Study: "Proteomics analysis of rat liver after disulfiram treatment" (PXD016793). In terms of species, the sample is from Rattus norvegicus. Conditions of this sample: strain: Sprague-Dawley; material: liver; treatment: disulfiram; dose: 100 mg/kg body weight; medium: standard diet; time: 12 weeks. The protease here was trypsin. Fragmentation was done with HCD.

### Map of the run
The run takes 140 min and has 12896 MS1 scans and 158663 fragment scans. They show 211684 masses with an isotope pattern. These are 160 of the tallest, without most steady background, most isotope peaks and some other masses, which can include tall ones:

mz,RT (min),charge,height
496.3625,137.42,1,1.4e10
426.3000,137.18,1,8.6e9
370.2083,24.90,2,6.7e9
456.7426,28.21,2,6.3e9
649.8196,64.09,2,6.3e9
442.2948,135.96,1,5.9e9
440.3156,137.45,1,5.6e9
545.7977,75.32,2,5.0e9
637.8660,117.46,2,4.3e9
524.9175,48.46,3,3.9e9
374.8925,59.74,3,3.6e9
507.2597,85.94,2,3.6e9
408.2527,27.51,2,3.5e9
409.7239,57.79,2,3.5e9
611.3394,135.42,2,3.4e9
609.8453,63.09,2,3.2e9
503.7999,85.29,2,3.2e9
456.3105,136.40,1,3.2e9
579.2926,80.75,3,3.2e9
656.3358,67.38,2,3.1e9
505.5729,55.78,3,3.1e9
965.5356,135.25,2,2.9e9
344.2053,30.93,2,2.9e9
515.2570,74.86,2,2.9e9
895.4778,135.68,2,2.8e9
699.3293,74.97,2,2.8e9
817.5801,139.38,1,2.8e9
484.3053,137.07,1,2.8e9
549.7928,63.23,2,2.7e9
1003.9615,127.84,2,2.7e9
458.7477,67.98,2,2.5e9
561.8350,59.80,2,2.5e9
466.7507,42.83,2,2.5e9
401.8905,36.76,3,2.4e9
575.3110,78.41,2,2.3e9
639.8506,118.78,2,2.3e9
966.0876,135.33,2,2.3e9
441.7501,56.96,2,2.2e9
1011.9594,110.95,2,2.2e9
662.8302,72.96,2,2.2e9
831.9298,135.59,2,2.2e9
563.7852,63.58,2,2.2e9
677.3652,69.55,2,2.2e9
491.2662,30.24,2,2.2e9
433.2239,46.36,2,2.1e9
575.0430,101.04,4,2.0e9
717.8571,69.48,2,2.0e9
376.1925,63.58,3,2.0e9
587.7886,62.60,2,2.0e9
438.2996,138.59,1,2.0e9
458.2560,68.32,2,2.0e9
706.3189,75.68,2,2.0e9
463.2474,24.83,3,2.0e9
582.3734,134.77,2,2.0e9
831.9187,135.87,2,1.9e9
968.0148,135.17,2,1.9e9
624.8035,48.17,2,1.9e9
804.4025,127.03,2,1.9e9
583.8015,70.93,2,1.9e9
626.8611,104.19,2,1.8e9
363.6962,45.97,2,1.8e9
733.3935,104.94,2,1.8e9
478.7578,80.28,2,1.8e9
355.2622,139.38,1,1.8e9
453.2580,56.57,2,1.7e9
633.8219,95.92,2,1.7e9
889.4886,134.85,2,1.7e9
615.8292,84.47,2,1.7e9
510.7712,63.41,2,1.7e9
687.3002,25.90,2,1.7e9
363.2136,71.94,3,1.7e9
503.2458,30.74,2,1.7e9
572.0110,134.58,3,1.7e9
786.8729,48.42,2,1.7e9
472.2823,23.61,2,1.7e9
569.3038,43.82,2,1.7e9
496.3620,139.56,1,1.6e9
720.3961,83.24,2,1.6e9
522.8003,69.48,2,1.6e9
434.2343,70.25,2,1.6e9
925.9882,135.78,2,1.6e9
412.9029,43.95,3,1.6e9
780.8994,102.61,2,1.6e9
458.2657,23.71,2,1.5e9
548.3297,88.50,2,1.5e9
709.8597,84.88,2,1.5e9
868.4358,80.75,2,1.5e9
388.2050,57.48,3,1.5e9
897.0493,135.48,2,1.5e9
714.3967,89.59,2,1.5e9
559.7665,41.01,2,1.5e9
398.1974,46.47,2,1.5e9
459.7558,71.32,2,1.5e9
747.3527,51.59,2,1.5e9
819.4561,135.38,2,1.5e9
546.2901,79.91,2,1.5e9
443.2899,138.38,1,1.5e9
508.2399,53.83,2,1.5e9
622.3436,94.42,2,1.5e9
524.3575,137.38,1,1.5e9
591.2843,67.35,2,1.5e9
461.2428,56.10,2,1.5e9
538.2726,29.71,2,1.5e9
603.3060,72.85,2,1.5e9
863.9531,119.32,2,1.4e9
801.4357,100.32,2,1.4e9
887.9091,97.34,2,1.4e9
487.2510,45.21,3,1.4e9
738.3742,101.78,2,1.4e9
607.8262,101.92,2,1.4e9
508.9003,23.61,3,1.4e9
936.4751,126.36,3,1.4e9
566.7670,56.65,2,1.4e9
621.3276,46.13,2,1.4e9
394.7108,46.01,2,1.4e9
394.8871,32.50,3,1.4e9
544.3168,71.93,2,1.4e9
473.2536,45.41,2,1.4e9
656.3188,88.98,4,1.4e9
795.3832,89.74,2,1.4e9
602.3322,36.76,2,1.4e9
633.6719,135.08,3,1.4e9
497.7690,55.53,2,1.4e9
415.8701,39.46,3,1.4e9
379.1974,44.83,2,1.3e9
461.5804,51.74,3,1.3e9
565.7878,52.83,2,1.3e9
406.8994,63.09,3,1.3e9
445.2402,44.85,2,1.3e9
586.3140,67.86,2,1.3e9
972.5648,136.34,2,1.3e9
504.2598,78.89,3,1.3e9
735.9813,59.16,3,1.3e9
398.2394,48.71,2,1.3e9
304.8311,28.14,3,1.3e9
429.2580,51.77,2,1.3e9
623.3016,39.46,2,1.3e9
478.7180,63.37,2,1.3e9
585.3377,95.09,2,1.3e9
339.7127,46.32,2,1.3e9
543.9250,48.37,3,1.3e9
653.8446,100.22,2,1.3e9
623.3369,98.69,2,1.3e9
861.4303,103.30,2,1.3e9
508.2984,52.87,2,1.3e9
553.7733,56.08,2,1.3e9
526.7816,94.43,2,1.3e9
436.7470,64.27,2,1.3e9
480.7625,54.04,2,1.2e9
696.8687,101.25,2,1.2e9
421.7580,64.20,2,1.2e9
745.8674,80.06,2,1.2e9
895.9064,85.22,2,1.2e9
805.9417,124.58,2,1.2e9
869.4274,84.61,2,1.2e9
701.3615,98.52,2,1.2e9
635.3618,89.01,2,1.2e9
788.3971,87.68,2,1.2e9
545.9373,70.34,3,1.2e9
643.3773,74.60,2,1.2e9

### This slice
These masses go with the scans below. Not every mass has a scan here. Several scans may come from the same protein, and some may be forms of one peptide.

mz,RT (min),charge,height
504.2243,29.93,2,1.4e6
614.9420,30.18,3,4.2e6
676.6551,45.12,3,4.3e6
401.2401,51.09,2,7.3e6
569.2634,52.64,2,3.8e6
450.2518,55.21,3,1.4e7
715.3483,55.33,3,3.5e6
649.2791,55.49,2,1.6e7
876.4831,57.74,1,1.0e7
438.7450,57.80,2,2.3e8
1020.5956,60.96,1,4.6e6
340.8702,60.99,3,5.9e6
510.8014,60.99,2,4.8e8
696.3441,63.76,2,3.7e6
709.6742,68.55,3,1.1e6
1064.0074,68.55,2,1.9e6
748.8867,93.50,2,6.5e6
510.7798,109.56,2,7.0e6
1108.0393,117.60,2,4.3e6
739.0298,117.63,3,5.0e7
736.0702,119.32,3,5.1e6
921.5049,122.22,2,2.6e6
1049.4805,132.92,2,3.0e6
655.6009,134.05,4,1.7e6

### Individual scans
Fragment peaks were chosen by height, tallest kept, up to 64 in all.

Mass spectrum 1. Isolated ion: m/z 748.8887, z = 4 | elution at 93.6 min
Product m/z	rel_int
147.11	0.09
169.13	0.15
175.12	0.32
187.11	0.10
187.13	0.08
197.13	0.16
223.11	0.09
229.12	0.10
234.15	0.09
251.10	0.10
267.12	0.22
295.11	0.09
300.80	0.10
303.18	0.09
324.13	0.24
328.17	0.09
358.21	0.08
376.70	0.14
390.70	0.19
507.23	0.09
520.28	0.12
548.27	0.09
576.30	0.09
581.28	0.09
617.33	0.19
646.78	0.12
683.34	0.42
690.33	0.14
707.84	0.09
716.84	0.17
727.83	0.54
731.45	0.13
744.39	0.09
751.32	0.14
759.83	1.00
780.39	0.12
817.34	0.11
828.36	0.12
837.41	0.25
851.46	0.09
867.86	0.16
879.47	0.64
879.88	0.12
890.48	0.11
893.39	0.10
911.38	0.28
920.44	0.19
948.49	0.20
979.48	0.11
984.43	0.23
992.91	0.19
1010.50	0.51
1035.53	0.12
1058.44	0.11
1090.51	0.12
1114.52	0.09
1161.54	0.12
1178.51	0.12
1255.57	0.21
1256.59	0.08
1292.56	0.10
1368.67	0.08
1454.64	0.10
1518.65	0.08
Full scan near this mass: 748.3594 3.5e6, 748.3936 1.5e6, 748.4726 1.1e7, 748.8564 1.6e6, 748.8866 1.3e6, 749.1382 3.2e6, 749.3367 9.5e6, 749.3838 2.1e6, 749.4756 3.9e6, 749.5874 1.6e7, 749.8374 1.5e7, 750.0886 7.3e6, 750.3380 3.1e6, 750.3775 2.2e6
Best candidate: EGHPIYPQLRPGYIPIPVHHEGSENR - 0.60
Peak labels:
175.12: y1 +R
828.36: y7
1161.54: y10 +PVH
581.28: y10²⁺
890.48: y23³⁺
324.13: b3 +EGH
1035.53: b9
744.39: precursor-H2O⁴⁺
Likely also present: YKVEYPVMYSTDPENGHM[Oxidation]FNC[Carbamidomethyl]IQR, charge 4, m/z 749.34; its peaks: y2 303.18, b4 520.28, y4 576.30, b5 683.34, b6 780.39, y6 837.41, b7 879.47, y7 984.43, b8 1010.50, y10 1292.56, y12 1518.65

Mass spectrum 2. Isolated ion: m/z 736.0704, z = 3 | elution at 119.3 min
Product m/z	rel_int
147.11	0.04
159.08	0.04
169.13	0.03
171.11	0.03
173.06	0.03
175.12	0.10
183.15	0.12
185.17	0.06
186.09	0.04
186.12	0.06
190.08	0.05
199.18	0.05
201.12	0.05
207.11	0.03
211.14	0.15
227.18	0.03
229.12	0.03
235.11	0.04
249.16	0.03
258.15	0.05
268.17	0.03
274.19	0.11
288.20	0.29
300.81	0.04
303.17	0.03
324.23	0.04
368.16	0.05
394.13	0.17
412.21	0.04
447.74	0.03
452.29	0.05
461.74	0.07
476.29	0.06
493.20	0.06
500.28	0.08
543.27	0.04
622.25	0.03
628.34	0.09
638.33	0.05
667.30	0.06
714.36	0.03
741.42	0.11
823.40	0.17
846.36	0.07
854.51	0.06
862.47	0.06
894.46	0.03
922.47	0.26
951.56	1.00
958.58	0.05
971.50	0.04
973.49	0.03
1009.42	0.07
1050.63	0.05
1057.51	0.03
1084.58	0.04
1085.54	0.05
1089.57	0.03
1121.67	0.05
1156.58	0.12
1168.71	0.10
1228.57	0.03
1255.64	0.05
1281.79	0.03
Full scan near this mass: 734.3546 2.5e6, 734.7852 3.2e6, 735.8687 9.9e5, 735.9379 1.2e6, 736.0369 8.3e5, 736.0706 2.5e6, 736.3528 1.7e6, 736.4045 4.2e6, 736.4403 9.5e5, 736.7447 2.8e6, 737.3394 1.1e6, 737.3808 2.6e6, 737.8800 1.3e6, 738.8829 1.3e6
Best candidate: TQHSLAGQVYAVPLIQPDLR - 0.99
Peak labels:
175.12: y1 +R
288.20: y2 +L
500.28: y4 +PD
628.34: y5 +Q
741.42: y6 +I
854.51: y7 +L
951.56: y8 +P
476.29: y8²⁺
1050.63: y9 +V
1121.67: y10 +A
638.33: b6
823.40: b8 +GQ
412.21: b8²⁺
922.47: b9 +V
461.74: b9²⁺
1085.54: b10 +Y
543.27: b10²⁺
1156.58: b11 +A
1255.64: b12 +V
171.11: internal AV
183.15: internal PL-CO
186.09: internal GQ
199.18: internal LI-CO
201.12: internal SL
207.11: internal YA-CO
211.14: internal PL
227.18: internal LI
229.12: internal DL
235.11: internal YA
268.17: internal AVP
324.23: internal PLI
452.29: internal PLIQ

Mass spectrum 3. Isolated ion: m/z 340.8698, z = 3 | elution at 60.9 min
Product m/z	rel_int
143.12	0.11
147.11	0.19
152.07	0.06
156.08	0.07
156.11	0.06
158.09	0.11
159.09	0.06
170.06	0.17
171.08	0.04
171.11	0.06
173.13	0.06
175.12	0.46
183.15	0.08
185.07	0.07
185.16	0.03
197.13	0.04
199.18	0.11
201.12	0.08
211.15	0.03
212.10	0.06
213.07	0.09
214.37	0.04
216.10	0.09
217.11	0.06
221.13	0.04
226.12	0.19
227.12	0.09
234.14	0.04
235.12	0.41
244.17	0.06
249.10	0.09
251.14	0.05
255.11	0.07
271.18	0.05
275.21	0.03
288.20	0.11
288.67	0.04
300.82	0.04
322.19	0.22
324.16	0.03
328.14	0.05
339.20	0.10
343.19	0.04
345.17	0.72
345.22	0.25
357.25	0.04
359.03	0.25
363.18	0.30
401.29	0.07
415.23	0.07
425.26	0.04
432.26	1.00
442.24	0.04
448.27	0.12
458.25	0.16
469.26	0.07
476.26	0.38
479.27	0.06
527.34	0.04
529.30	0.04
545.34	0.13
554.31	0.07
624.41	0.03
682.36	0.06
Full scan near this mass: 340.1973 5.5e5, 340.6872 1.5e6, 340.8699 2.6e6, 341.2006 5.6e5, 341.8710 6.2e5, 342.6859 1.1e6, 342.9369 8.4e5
Best candidate: HPQLLSGIR - 0.99
Peak labels:
175.12: y1 +R
288.20: y2 +I
345.22: y3 +G
432.26: y4 +S
545.34: y5 +L
235.12: b2 +HP
363.18: b3 +Q
476.26: b4 +L
158.09: y1-NH3
271.18: y2-NH3
415.23: y4-NH3
217.11: b2-H2O
345.17: b3-H2O
458.25: b4-H2O
448.27: a4
143.12: internal GI-CO
171.11: internal GI
173.13: internal LS-CO
201.12: internal LS
226.12: internal PQ
339.20: internal PQL

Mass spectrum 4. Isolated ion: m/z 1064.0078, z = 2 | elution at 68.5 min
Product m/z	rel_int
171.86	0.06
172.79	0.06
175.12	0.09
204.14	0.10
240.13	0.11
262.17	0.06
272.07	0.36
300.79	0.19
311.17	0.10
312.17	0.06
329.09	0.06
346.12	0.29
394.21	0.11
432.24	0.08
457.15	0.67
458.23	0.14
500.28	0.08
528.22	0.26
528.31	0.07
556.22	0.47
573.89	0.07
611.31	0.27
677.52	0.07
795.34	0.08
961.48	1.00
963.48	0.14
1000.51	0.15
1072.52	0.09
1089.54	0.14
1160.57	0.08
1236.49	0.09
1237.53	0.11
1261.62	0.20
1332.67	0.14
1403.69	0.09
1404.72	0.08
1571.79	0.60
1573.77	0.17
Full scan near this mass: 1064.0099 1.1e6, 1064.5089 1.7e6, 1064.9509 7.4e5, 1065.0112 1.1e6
Best candidate: [Gln->pyro-Glu]-QC[Carbamidomethyl]GQVPAAATAQPPTAHGPER - 0.99
Peak labels:
175.12: y1 +R
458.23: y4 +GPE
961.48: y9
1089.54: y10 +Q
1160.57: y11 +A
1261.62: y12 +T
1332.67: y13 +A
1403.69: y14 +A
1571.79: y16 +PA
272.07: b2 +[Gln->pyro-Glu]-QC[Carbamidomethyl]
329.09: b3 +G
457.15: b4 +Q
556.22: b5 +V
795.34: b8 +PAA
1072.52: y10-NH3
528.22: a5
240.13: internal PAA
311.17: internal PAAA
346.12: internal C[Carbamidomethyl]GQ
394.21: internal AQPP

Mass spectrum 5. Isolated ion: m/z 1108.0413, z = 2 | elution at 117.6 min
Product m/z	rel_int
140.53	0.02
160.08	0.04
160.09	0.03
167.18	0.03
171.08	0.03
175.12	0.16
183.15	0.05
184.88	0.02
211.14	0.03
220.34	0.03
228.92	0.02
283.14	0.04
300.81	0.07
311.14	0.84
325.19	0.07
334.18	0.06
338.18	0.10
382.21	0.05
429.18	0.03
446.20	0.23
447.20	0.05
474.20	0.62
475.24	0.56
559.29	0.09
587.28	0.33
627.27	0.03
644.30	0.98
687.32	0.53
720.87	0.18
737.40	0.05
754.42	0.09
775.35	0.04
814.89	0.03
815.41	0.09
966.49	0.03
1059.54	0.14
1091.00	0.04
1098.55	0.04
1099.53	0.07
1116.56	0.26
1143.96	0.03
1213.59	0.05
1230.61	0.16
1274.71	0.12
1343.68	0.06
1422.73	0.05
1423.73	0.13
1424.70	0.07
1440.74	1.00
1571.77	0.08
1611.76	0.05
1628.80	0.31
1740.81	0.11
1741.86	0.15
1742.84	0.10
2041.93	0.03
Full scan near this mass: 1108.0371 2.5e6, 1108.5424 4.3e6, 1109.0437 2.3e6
Best candidate: [Gln->pyro-Glu]-QAQYLGMPINGPFKPDHYR - 0.99
Peak labels:
175.12: y1 +R
338.18: y2 +Y
475.24: y3 +H
687.32: y5 +PD
815.41: y6 +K
1059.54: y8 +PF
1116.56: y9 +G
1230.61: y10 +N
1343.68: y11 +I
1440.74: y12 +P
720.87: y12²⁺
1571.77: y13 +M
1628.80: y14 +G
814.89: y14²⁺
1741.86: y15 +L
311.14: b3 +[Gln->pyro-Glu]-QAQ
474.20: b4 +Y
587.28: b5 +L
644.30: b6 +G
775.35: b7 +M
1099.53: b10 +PIN
1740.81: b16
1098.55: y9-H2O
1213.59: y10-NH3
1422.73: y12-H2O
1423.73: y12-NH3
1611.76: y14-NH3
627.27: b6-NH3
283.14: a3
446.20: a4
559.29: a5
183.15: internal PI-CO
211.14: internal PI
325.19: internal PIN
334.18: internal YLG
382.21: internal PING

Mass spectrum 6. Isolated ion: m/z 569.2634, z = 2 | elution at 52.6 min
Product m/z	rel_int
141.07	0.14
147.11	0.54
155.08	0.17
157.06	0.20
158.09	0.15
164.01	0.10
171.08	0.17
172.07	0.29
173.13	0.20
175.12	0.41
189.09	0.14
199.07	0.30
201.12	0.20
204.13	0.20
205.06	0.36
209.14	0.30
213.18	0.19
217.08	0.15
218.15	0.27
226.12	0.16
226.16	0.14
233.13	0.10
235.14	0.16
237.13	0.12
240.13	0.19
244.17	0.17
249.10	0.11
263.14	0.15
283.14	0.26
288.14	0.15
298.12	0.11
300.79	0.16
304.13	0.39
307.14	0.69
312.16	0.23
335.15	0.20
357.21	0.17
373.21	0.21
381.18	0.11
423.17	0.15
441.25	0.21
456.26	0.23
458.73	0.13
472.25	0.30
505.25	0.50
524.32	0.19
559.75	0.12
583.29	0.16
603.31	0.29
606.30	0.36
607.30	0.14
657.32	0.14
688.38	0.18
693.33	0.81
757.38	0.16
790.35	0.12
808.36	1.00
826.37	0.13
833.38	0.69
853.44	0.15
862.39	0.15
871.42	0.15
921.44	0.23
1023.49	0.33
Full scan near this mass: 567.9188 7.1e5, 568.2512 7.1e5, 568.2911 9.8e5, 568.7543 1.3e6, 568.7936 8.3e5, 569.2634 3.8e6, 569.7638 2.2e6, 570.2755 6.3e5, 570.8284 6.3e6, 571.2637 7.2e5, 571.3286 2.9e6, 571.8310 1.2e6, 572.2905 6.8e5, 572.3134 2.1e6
Best candidate: ESLDSTGLC[Carbamidomethyl]R - 0.99
Peak labels:
175.12: y1 +R
335.15: y2 +C[Carbamidomethyl]
505.25: y4 +GL
606.30: y5 +T
693.33: y6 +S
808.36: y7 +D
921.44: y8 +L
217.08: b2 +ES
158.09: y1-NH3
790.35: y7-H2O
199.07: b2-H2O
312.16: b3-H2O
189.09: a2

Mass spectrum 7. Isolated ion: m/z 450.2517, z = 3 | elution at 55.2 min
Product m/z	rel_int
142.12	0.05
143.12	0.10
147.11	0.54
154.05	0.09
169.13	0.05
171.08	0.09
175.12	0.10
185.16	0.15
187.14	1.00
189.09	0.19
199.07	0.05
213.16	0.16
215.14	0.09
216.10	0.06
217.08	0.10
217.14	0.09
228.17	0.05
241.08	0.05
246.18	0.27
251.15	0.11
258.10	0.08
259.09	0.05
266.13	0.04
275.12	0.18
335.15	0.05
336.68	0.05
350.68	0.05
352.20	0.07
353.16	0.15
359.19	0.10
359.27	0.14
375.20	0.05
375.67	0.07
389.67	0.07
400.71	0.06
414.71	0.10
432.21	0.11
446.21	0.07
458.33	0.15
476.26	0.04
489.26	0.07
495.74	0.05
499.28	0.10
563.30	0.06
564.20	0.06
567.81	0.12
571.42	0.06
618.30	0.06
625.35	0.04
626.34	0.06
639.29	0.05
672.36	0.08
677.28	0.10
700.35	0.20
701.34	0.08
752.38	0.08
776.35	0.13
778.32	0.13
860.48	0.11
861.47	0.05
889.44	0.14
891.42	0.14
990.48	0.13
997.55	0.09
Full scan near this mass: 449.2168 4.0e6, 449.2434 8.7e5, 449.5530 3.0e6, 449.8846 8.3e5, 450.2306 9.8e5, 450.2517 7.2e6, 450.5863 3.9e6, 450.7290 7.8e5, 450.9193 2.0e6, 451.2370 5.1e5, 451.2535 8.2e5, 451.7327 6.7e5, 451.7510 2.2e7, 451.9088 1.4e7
Best candidate: TLHHEC[Carbamidomethyl]IVLVK - 0.99
Peak labels:
147.11: y1 +K
246.18: y2 +V
359.27: y3 +L
458.33: y4 +V
571.42: y5 +I
997.55: y8 +HEC[Carbamidomethyl]
499.28: y8²⁺
567.81: y9²⁺ +H
215.14: b2 +TL
352.20: b3 +H
489.26: b4 +H
618.30: b5 +E
778.32: b6 +C[Carbamidomethyl]
389.67: b6²⁺
891.42: b7 +I
446.21: b7²⁺
990.48: b8 +V
495.74: b8²⁺
228.17: y2-H2O
187.14: a2
185.16: internal IV-CO
213.16: internal IV
251.15: internal LH
275.12: internal HH
564.20: internal HHEC[Carbamidomethyl]

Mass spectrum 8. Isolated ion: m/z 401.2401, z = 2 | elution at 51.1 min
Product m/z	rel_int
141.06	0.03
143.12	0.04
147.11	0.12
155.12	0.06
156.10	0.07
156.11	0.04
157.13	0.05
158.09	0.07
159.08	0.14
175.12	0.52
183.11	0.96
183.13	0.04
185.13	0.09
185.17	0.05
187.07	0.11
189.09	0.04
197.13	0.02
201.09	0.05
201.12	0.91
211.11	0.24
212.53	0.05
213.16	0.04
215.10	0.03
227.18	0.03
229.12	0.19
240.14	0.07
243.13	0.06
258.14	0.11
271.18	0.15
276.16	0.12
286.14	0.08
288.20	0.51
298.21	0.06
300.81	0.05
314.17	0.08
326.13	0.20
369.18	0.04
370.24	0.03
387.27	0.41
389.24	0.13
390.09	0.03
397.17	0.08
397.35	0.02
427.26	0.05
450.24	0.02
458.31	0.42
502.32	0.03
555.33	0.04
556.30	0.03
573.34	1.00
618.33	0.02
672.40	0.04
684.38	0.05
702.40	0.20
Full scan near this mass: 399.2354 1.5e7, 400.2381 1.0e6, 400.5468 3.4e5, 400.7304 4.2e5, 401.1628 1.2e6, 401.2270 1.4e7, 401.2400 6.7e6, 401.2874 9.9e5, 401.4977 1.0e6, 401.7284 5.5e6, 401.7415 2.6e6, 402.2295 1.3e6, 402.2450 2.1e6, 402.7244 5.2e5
Best candidate: VEAILEK - 0.90
Peak labels:
147.11: y1 +K
276.16: y2 +E
389.24: y3 +L
502.32: y4 +I
702.40: y6 +EA
229.12: b2 +VE
258.14: y2-H2O
211.11: b2-H2O
201.12: a2
298.21: internal AIL
314.17: internal EAI
427.26: internal EAIL

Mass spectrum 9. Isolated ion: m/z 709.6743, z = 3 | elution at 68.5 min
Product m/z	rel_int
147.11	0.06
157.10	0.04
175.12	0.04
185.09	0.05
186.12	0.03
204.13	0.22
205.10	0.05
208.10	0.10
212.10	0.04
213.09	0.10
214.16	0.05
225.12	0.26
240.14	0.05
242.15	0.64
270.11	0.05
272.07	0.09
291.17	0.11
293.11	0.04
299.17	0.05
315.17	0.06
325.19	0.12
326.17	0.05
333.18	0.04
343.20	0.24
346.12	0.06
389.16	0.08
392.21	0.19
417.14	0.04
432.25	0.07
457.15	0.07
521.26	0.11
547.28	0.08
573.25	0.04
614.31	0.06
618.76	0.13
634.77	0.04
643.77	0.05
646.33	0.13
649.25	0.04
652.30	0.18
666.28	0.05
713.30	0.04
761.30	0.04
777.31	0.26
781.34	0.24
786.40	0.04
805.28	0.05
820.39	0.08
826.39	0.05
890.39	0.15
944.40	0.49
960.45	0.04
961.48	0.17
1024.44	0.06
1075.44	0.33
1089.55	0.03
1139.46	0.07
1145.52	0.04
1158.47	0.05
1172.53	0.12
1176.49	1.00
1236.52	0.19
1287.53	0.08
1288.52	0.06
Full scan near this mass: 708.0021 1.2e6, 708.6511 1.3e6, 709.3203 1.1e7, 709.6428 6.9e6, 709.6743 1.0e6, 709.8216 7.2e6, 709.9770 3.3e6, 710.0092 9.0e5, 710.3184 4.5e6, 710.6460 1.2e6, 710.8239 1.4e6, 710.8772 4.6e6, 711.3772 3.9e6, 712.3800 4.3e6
Same neutral mass as scan 4, in a different charge state and at about the same time. Shared peaks include scan 4's b2, b4, y1, y9 and y10.
Best candidate: [Gln->pyro-Glu]-QC[Carbamidomethyl]GQVPAAATAQPPTAHGPER - 0.90
Peak labels:
175.12: y1 +R
961.48: y9
1089.55: y10 +Q
786.40: y16²⁺
272.07: b2 +[Gln->pyro-Glu]-QC[Carbamidomethyl]
457.15: b4 +GQ
826.39: b17-H2O²⁺
Likely also present: M[Oxidation]EKDEQIPDGM[Oxidation]C[Carbamidomethyl]IDVEGK, charge 3, m/z 709.31; its peaks: y1 147.11, y2 204.13, y3 333.18, y4 432.25, y5 547.28, b5 649.25, b6 777.31, y7 820.39, b7 890.39, y9 1024.44, y11 1236.52

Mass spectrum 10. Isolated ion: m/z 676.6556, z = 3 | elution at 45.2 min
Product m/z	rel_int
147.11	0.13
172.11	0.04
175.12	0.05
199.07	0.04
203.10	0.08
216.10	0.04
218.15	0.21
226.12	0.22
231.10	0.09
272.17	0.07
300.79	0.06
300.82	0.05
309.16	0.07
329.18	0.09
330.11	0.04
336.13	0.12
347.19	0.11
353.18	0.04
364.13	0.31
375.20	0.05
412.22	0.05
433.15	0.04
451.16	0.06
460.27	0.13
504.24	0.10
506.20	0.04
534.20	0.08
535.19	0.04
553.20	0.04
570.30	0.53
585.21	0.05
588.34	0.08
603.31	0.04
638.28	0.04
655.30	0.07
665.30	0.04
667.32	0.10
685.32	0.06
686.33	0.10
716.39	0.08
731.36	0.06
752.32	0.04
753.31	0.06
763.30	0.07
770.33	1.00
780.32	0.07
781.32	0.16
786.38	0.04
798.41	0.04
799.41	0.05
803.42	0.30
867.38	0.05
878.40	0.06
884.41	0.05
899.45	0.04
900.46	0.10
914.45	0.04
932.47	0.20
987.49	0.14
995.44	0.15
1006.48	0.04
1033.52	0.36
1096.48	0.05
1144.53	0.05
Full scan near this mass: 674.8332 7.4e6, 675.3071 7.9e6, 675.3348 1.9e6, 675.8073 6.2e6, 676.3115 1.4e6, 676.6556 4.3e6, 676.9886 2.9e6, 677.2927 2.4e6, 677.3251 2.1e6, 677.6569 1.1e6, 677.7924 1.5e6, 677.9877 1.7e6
Best candidate: KGPENEDPQTESQQLEAK - 0.99
Peak labels:
147.11: y1 +K
218.15: y2 +A
347.19: y3 +E
460.27: y4 +L
588.34: y5 +Q
716.39: y6 +Q
803.42: y7 +S
932.47: y8 +E
1033.52: y9 +T
412.22: b4
655.30: b6 +NE
770.33: b7 +D
867.38: b8 +P
995.44: b9 +Q
1096.48: b10 +T
329.18: y3-H2O
914.45: y8-H2O
638.28: b6-NH3
752.32: b7-H2O
753.31: b7-NH3
203.10: internal TE-CO
216.10: internal SQ
226.12: internal PQ
231.10: internal TE
585.21: internal PENED
Likely also present: ESMQM[Oxidation]QVEAER, charge 2, m/z 677.29; its peaks: y1 175.12, y3 375.20, y4 504.24, y5 603.31, y6 731.36, y7 878.40

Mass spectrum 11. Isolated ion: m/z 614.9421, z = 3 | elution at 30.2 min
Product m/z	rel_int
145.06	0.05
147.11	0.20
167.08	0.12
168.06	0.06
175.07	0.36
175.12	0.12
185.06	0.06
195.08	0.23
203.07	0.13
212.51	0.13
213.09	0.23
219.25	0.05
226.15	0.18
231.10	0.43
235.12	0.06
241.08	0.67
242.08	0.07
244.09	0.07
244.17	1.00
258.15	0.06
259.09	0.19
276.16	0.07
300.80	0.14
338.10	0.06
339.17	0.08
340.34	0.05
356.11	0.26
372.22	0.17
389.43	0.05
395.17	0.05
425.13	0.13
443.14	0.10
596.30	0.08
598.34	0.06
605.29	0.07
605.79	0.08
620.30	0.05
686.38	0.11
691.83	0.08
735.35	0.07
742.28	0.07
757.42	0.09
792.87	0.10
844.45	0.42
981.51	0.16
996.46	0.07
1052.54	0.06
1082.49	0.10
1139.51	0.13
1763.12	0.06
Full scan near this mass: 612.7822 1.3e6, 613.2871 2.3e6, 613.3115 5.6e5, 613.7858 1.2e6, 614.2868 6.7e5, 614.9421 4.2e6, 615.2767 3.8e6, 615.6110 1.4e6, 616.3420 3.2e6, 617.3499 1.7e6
Best candidate: EEDSGSGEAHSASVQGAPK - 0.99
Peak labels:
147.11: y1 +K
244.17: y2 +P
372.22: y4 +GA
686.38: y7 +SVQ
757.42: y8 +A
844.45: y9 +S
981.51: y10 +H
1052.54: y11 +A
691.83: y15²⁺
735.35: y16²⁺ +S
792.87: y17²⁺ +D
259.09: b2 +EE
226.15: y2-H2O
241.08: b2-H2O
356.11: b3-H2O
443.14: b4-H2O
231.10: a2
145.06: internal SG
175.07: internal DS-CO
203.07: internal DS
258.15: internal ASV
395.17: internal GEAH

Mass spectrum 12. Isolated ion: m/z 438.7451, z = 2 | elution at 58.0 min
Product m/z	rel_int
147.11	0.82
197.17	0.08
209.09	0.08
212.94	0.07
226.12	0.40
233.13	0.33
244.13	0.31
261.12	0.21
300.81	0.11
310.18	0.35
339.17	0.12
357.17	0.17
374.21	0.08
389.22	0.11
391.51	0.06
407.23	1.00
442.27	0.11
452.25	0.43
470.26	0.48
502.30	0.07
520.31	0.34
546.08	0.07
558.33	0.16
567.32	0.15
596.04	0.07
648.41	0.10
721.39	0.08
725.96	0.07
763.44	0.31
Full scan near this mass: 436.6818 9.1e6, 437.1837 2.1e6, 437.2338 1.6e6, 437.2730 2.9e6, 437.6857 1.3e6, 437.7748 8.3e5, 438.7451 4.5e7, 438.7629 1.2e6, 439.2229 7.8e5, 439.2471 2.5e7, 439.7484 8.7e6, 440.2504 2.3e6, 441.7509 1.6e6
Best candidate: [Acetyl]-ADKLPYK - 0.99
Peak labels:
147.11: y1 +K
310.18: y2 +Y
407.23: y3 +P
520.31: y4 +L
648.41: y5 +K
763.44: y6 +D
357.17: b3 +[Acetyl]-ADK
470.26: b4 +L
567.32: b5 +P
389.22: y3-H2O
502.30: y4-H2O
339.17: b3-H2O
452.25: b4-H2O
442.27: a4
233.13: internal PY-CO
244.13: internal DK
261.12: internal PY
374.21: internal LPY

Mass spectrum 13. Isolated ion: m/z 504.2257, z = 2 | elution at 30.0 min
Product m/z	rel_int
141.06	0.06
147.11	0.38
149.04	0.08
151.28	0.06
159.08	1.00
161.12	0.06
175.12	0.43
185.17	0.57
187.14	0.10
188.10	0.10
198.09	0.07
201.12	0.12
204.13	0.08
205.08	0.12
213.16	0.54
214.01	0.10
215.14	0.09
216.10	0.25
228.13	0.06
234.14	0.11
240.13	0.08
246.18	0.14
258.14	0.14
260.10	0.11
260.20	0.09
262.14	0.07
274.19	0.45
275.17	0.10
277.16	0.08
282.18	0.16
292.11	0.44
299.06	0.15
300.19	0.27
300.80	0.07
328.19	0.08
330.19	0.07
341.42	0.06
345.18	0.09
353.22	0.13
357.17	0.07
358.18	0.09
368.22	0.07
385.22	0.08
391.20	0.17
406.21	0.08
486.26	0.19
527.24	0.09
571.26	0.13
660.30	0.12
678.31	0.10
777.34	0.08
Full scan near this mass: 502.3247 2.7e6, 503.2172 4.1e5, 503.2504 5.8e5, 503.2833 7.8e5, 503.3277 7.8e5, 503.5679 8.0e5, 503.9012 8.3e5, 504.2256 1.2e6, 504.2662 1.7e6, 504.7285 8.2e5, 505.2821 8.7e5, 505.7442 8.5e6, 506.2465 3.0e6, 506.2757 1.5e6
Best candidate: no reliable match

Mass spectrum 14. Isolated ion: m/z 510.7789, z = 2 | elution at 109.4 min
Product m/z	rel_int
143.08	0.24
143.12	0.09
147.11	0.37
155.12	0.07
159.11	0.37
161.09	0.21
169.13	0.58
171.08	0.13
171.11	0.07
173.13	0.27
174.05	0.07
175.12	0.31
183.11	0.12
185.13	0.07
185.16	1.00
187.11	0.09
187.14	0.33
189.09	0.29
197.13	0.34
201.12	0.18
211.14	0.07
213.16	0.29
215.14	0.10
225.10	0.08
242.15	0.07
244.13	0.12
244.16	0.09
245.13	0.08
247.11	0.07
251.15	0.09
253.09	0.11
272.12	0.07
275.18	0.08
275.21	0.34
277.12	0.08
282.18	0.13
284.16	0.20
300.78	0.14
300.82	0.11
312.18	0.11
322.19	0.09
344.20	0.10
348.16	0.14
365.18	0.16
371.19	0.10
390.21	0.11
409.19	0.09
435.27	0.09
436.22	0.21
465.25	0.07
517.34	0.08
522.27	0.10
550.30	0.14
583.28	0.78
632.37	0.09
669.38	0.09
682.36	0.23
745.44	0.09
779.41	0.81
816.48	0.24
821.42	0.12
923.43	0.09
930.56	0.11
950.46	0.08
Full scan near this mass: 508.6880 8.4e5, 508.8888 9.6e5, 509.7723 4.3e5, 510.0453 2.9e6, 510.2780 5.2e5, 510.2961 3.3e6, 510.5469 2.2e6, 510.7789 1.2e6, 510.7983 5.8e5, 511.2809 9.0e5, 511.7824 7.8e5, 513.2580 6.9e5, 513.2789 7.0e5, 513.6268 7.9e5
Best candidate: AGIPVFAW[Dioxidation]K - 0.90
Peak labels:
147.11: y1 +K
365.18: y2 +W[Dioxidation]
436.22: y3 +A
583.28: y4 +F
682.36: y5 +V
779.41: y6 +P
390.21: y6²⁺
242.15: b3 +AGI
348.16: y2-NH3
344.20: internal PVF

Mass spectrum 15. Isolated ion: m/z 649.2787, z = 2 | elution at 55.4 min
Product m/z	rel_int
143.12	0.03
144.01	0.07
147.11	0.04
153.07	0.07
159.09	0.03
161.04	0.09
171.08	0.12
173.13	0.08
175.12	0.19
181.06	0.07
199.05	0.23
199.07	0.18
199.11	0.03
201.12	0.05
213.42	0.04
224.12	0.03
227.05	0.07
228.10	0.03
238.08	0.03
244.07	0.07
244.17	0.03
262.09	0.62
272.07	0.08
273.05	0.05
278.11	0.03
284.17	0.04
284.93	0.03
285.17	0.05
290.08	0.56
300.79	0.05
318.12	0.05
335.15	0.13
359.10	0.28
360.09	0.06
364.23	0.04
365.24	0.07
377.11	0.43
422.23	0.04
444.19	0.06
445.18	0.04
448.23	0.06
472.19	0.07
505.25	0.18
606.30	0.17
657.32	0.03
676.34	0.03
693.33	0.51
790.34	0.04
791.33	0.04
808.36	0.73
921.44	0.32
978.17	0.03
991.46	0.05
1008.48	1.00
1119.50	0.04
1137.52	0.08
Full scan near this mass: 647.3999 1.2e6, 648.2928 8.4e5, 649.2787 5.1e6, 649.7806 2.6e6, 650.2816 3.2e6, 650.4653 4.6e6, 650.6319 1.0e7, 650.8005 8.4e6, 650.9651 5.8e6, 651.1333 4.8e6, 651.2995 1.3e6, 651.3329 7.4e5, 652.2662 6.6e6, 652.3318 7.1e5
Compared with scan 6, this peptide measures about 160.03 Da heavier. Shared peaks include that scan's y1, y2, y4, y5, y6, y7 and y8. Moved by the same mass: scan 6's b2 to 377.11 (b3 here).
Best candidate: C[Carbamidomethyl]ESLDSTGLC[Carbamidomethyl]R - 0.99
Peak labels:
175.12: y1 +R
335.15: y2 +C[Carbamidomethyl]
448.23: y3 +L
505.25: y4 +G
606.30: y5 +T
693.33: y6 +S
808.36: y7 +D
921.44: y8 +L
1008.48: y9 +S
1137.52: y10 +E
290.08: b2 +C[Carbamidomethyl]E
377.11: b3 +S
318.12: y2-NH3
790.34: y7-H2O
791.33: y7-NH3
991.46: y9-NH3
1119.50: y10-H2O
272.07: b2-H2O
359.10: b3-H2O
472.19: b4-H2O
262.09: a2
173.13: internal SL-CO
201.12: internal SL

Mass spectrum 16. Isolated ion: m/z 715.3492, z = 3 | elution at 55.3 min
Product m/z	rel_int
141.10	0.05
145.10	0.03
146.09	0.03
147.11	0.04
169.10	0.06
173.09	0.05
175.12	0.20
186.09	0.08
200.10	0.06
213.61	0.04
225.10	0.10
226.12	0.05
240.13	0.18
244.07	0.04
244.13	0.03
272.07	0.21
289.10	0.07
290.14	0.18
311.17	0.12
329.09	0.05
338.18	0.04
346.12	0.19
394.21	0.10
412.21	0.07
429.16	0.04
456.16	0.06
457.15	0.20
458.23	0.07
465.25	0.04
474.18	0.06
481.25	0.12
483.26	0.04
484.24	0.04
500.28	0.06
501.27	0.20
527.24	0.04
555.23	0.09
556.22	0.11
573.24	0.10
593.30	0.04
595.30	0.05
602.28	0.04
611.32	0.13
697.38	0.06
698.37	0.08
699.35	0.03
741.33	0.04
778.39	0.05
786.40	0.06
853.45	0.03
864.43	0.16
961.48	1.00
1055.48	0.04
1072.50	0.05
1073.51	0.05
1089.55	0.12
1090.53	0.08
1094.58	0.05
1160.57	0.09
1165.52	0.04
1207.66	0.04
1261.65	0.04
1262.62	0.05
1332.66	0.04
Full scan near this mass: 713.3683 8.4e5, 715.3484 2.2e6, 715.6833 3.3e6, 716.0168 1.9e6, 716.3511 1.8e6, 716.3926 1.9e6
Relative to scan 9, this peptide measures about 17.02 Da heavier. Shared peaks include scan 9's y1, y9, y10 and y16²⁺. Moved by the same mass: that scan's b2 to 289.10, b4 to 474.18.
Best candidate: QC[Carbamidomethyl]GQVPAAATAQPPTAHGPER - 0.99
Peak labels:
175.12: y1 +R
458.23: y4 +GPE
595.30: y5 +H
864.43: y8 +PTA
961.48: y9 +P
481.25: y9²⁺
1089.55: y10 +Q
1160.57: y11 +A
1332.66: y13 +AT
786.40: y16²⁺ +PAA
289.10: b2 +QC[Carbamidomethyl]
346.12: b3 +G
474.18: b4 +Q
573.24: b5 +V
741.33: b7 +PA
1055.48: b11
1072.50: y10-NH3
272.07: b2-NH3
329.09: b3-NH3
456.16: b4-H2O
457.15: b4-NH3
555.23: b5-H2O
556.22: b5-NH3
1165.52: b12-H2O
141.10: internal PA-CO
145.10: internal AT-CO
169.10: internal PA
173.09: internal AT
186.09: internal GQ
200.10: internal AQ
226.12: internal QP
240.13: internal PAA
244.13: internal AAT
311.17: internal PAAA
394.21: internal AQPP
483.26: internal PAAATA
1073.51: y10-NH3 M+1

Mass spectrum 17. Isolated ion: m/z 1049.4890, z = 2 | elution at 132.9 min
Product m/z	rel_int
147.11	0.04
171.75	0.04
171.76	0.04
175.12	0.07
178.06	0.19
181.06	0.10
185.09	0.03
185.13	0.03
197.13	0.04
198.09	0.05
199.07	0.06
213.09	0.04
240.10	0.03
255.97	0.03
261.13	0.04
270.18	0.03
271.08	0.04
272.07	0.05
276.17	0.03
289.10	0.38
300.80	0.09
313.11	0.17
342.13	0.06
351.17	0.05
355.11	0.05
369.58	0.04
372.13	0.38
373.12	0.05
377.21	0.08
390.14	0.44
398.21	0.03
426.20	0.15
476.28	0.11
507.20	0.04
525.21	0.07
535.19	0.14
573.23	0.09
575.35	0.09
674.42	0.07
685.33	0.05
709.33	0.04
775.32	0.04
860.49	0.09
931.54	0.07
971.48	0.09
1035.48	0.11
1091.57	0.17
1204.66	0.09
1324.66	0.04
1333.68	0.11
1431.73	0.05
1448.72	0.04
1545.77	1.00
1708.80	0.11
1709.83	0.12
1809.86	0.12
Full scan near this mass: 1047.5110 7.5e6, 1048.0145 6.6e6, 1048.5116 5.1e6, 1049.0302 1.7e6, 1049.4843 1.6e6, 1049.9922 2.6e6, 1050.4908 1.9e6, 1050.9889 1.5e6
Best candidate: C[Carbamidomethyl]QTYPDEIC[Carbamidomethyl]AWVVVTTR - 0.99
Peak labels:
175.12: y1 +R
276.17: y2 +T
377.21: y3 +T
476.28: y4 +V
575.35: y5 +V
674.42: y6 +V
860.49: y7 +W
931.54: y8 +A
1091.57: y9 +C[Carbamidomethyl]
1204.66: y10 +I
1333.68: y11 +E
1448.72: y12 +D
1545.77: y13 +P
1809.86: y15 +TY
289.10: b2 +C[Carbamidomethyl]Q
390.14: b3 +T
271.08: b2-H2O
272.07: b2-NH3
372.13: b3-H2O
373.12: b3-NH3
535.19: b4-H2O
185.09: internal PD-CO
213.09: internal PD
342.13: internal PDE

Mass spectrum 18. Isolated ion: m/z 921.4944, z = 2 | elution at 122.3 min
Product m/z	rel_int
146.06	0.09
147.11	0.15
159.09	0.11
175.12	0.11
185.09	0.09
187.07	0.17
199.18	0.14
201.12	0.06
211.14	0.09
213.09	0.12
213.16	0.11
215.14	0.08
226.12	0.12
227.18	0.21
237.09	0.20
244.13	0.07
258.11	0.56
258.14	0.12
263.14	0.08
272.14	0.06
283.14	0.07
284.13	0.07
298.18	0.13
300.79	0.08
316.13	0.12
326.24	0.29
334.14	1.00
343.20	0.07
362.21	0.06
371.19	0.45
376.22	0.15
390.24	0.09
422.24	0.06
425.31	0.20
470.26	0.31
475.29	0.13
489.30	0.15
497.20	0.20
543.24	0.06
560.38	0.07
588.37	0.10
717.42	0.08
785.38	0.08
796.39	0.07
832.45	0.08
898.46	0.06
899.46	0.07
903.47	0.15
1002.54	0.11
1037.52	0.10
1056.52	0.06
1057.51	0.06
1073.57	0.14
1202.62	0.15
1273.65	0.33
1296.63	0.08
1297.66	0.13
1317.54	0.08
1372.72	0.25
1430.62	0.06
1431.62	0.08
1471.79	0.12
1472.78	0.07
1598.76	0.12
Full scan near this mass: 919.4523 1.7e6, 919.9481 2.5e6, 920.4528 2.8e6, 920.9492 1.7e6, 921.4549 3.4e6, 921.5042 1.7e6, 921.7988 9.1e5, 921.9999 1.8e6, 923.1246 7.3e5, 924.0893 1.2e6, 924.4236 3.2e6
Best candidate: DAALVVAEAVADKAELEK - 0.99
Peak labels:
147.11: y1 +K
717.42: y6
832.45: y7 +D
903.47: y8 +A
1002.54: y9 +V
1073.57: y10 +A
1202.62: y11 +E
1273.65: y12 +A
1372.72: y13 +V
1471.79: y14 +V
187.07: b2 +DA
258.11: b3 +A
371.19: b4 +L
470.26: b5 +V
258.14: y2-H2O

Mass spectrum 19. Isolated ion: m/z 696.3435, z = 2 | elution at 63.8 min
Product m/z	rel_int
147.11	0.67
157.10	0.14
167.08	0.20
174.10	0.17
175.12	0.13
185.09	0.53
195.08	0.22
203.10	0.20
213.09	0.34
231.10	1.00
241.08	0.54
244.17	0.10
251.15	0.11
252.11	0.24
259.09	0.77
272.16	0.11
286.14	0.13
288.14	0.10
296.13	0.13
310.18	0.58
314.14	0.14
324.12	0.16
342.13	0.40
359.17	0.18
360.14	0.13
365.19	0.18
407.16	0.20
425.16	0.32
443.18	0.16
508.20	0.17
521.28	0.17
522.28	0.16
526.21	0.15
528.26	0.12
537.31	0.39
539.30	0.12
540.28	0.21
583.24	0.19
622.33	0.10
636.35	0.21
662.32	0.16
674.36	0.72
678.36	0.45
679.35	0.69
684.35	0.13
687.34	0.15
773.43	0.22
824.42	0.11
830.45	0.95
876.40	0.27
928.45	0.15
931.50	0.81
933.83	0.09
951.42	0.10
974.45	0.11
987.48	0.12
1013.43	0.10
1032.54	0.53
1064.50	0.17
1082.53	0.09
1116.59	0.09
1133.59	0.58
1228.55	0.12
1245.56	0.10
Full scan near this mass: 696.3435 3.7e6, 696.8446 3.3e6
Best candidate: EETTTGVHNLYK - 0.99
Peak labels:
147.11: y1 +K
310.18: y2 +Y
537.31: y4 +NL
674.36: y5 +H
773.43: y6 +V
830.45: y7 +G
931.50: y8 +T
1032.54: y9 +T
1133.59: y10 +T
259.09: b2 +EE
360.14: b3 +T
1245.56: b11
241.08: b2-H2O
342.13: b3-H2O
443.18: b4-H2O
951.42: b9-H2O
1064.50: b10-H2O
1228.55: b11-NH3
231.10: a2
687.34: precursor-H2O²⁺
157.10: internal GV
185.09: internal TT-H2O
203.10: internal TT
252.11: internal HN
365.19: internal HNL

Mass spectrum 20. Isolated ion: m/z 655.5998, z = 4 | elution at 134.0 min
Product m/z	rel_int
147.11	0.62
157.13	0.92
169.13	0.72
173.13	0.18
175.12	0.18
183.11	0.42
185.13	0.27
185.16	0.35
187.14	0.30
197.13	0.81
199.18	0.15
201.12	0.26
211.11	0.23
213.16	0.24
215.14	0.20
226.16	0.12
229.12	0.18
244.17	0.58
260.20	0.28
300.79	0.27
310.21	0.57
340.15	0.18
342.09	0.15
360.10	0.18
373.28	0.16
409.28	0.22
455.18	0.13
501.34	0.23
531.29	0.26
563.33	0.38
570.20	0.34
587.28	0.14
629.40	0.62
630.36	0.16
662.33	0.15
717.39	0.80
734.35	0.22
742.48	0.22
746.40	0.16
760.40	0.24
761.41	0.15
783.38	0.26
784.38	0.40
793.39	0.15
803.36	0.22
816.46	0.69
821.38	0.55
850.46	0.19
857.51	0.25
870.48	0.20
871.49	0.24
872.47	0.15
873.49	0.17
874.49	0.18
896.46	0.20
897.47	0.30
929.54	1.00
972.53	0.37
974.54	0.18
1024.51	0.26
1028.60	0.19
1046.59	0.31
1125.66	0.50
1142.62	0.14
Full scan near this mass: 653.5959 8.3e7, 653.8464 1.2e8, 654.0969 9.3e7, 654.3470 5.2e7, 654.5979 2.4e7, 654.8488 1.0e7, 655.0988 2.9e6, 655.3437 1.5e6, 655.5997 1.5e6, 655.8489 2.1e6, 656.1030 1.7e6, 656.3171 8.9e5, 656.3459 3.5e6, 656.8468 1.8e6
Best candidate: AIPSLHGPLM[Oxidation]VLNHVVQQDYFPK - 0.60
Peak labels:
147.11: y1 +K
244.17: y2 +P
1024.51: y8
185.13: b2 +AI
226.16: y2-H2O
157.13: a2
Likely also present: DRDVTFSPATIEEELIK, charge 3, m/z 655.01; its peaks: y2 260.20, y3 373.28, b5 587.28, b6 734.35, b7 821.38, y7 873.49, y8 974.54, y10 1142.62

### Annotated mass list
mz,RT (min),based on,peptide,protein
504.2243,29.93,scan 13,no label,-
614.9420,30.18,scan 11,EEDSGSGEAHSASVQGAPK,Washc1
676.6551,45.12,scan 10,KGPENEDPQTESQQLEAK,Bag3
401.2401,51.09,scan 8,VEAILEK,Bag3
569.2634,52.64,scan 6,ESLDSTGLC[Carbamidomethyl]R,Urinary protein 1 (P81827)
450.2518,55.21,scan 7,TLHHEC[Carbamidomethyl]IVLVK,Nudt5
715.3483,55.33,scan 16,QC[Carbamidomethyl]GQVPAAATAQPPTAHGPER,Bag3
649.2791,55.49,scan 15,C[Carbamidomethyl]ESLDSTGLC[Carbamidomethyl]R,Urinary protein 1 (P81827)
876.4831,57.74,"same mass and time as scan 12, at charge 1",[Acetyl]-ADKLPYK,Ahcy
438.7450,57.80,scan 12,[Acetyl]-ADKLPYK,Ahcy
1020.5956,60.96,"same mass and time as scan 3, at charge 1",HPQLLSGIR,Ahcy
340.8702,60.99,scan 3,HPQLLSGIR,Ahcy
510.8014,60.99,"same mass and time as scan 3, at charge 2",HPQLLSGIR,Ahcy
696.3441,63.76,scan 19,EETTTGVHNLYK,Ahcy
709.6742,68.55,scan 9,[Gln->pyro-Glu]-QC[Carbamidomethyl]GQVPAAATAQPPTAHGPER,Bag3
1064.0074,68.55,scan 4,[Gln->pyro-Glu]-QC[Carbamidomethyl]GQVPAAATAQPPTAHGPER,Bag3
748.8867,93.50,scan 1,EGHPIYPQLRPGYIPIPVHHEGSENR (uncertain),"Bag3, if the peptide is right"
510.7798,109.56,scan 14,AGIPVFAW[Dioxidation]K,Ahcy
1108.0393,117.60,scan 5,[Gln->pyro-Glu]-QAQYLGMPINGPFKPDHYR,Ahcy
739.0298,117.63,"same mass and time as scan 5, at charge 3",[Gln->pyro-Glu]-QAQYLGMPINGPFKPDHYR,Ahcy
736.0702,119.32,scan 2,TQHSLAGQVYAVPLIQPDLR,Washc1
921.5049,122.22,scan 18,DAALVVAEAVADKAELEK,Rangap1
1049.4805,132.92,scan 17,C[Carbamidomethyl]QTYPDEIC[Carbamidomethyl]AWVVVTTR,Urinary protein 1 (P81827)
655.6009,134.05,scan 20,AIPSLHGPLM[Oxidation]VLNHVVQQDYFPK (uncertain),"Rangap1, if the peptide is right"

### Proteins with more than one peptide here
- Scans 2 and 11: 2 peptides of WASH complex subunit 1 (Washc1, B2RYF7). These scans cover residues 6-25 and 343-361 of its 475 residues.
- Scans 3, 5, 12, 14 and 19: 5 peptides of Adenosylhomocysteinase (Ahcy, P10760). These scans cover residues 2-8, 95-103, 143-151, 155-166 and 413-431 of its 432 residues.
- Scans 4, 8, 9, 10 and 16: 3 peptides of BAG family molecular chaperone regulator 3 (Bag3, A6IA08). These scans cover residues 153-173, 427-433 and 537-554 of its 574 residues. Scan 1 may belong here too.
- Scans 6, 15 and 17: 3 peptides of Urinary protein 1 (P81827). These scans cover residues 27-37 and 43-59 of its 101 residues.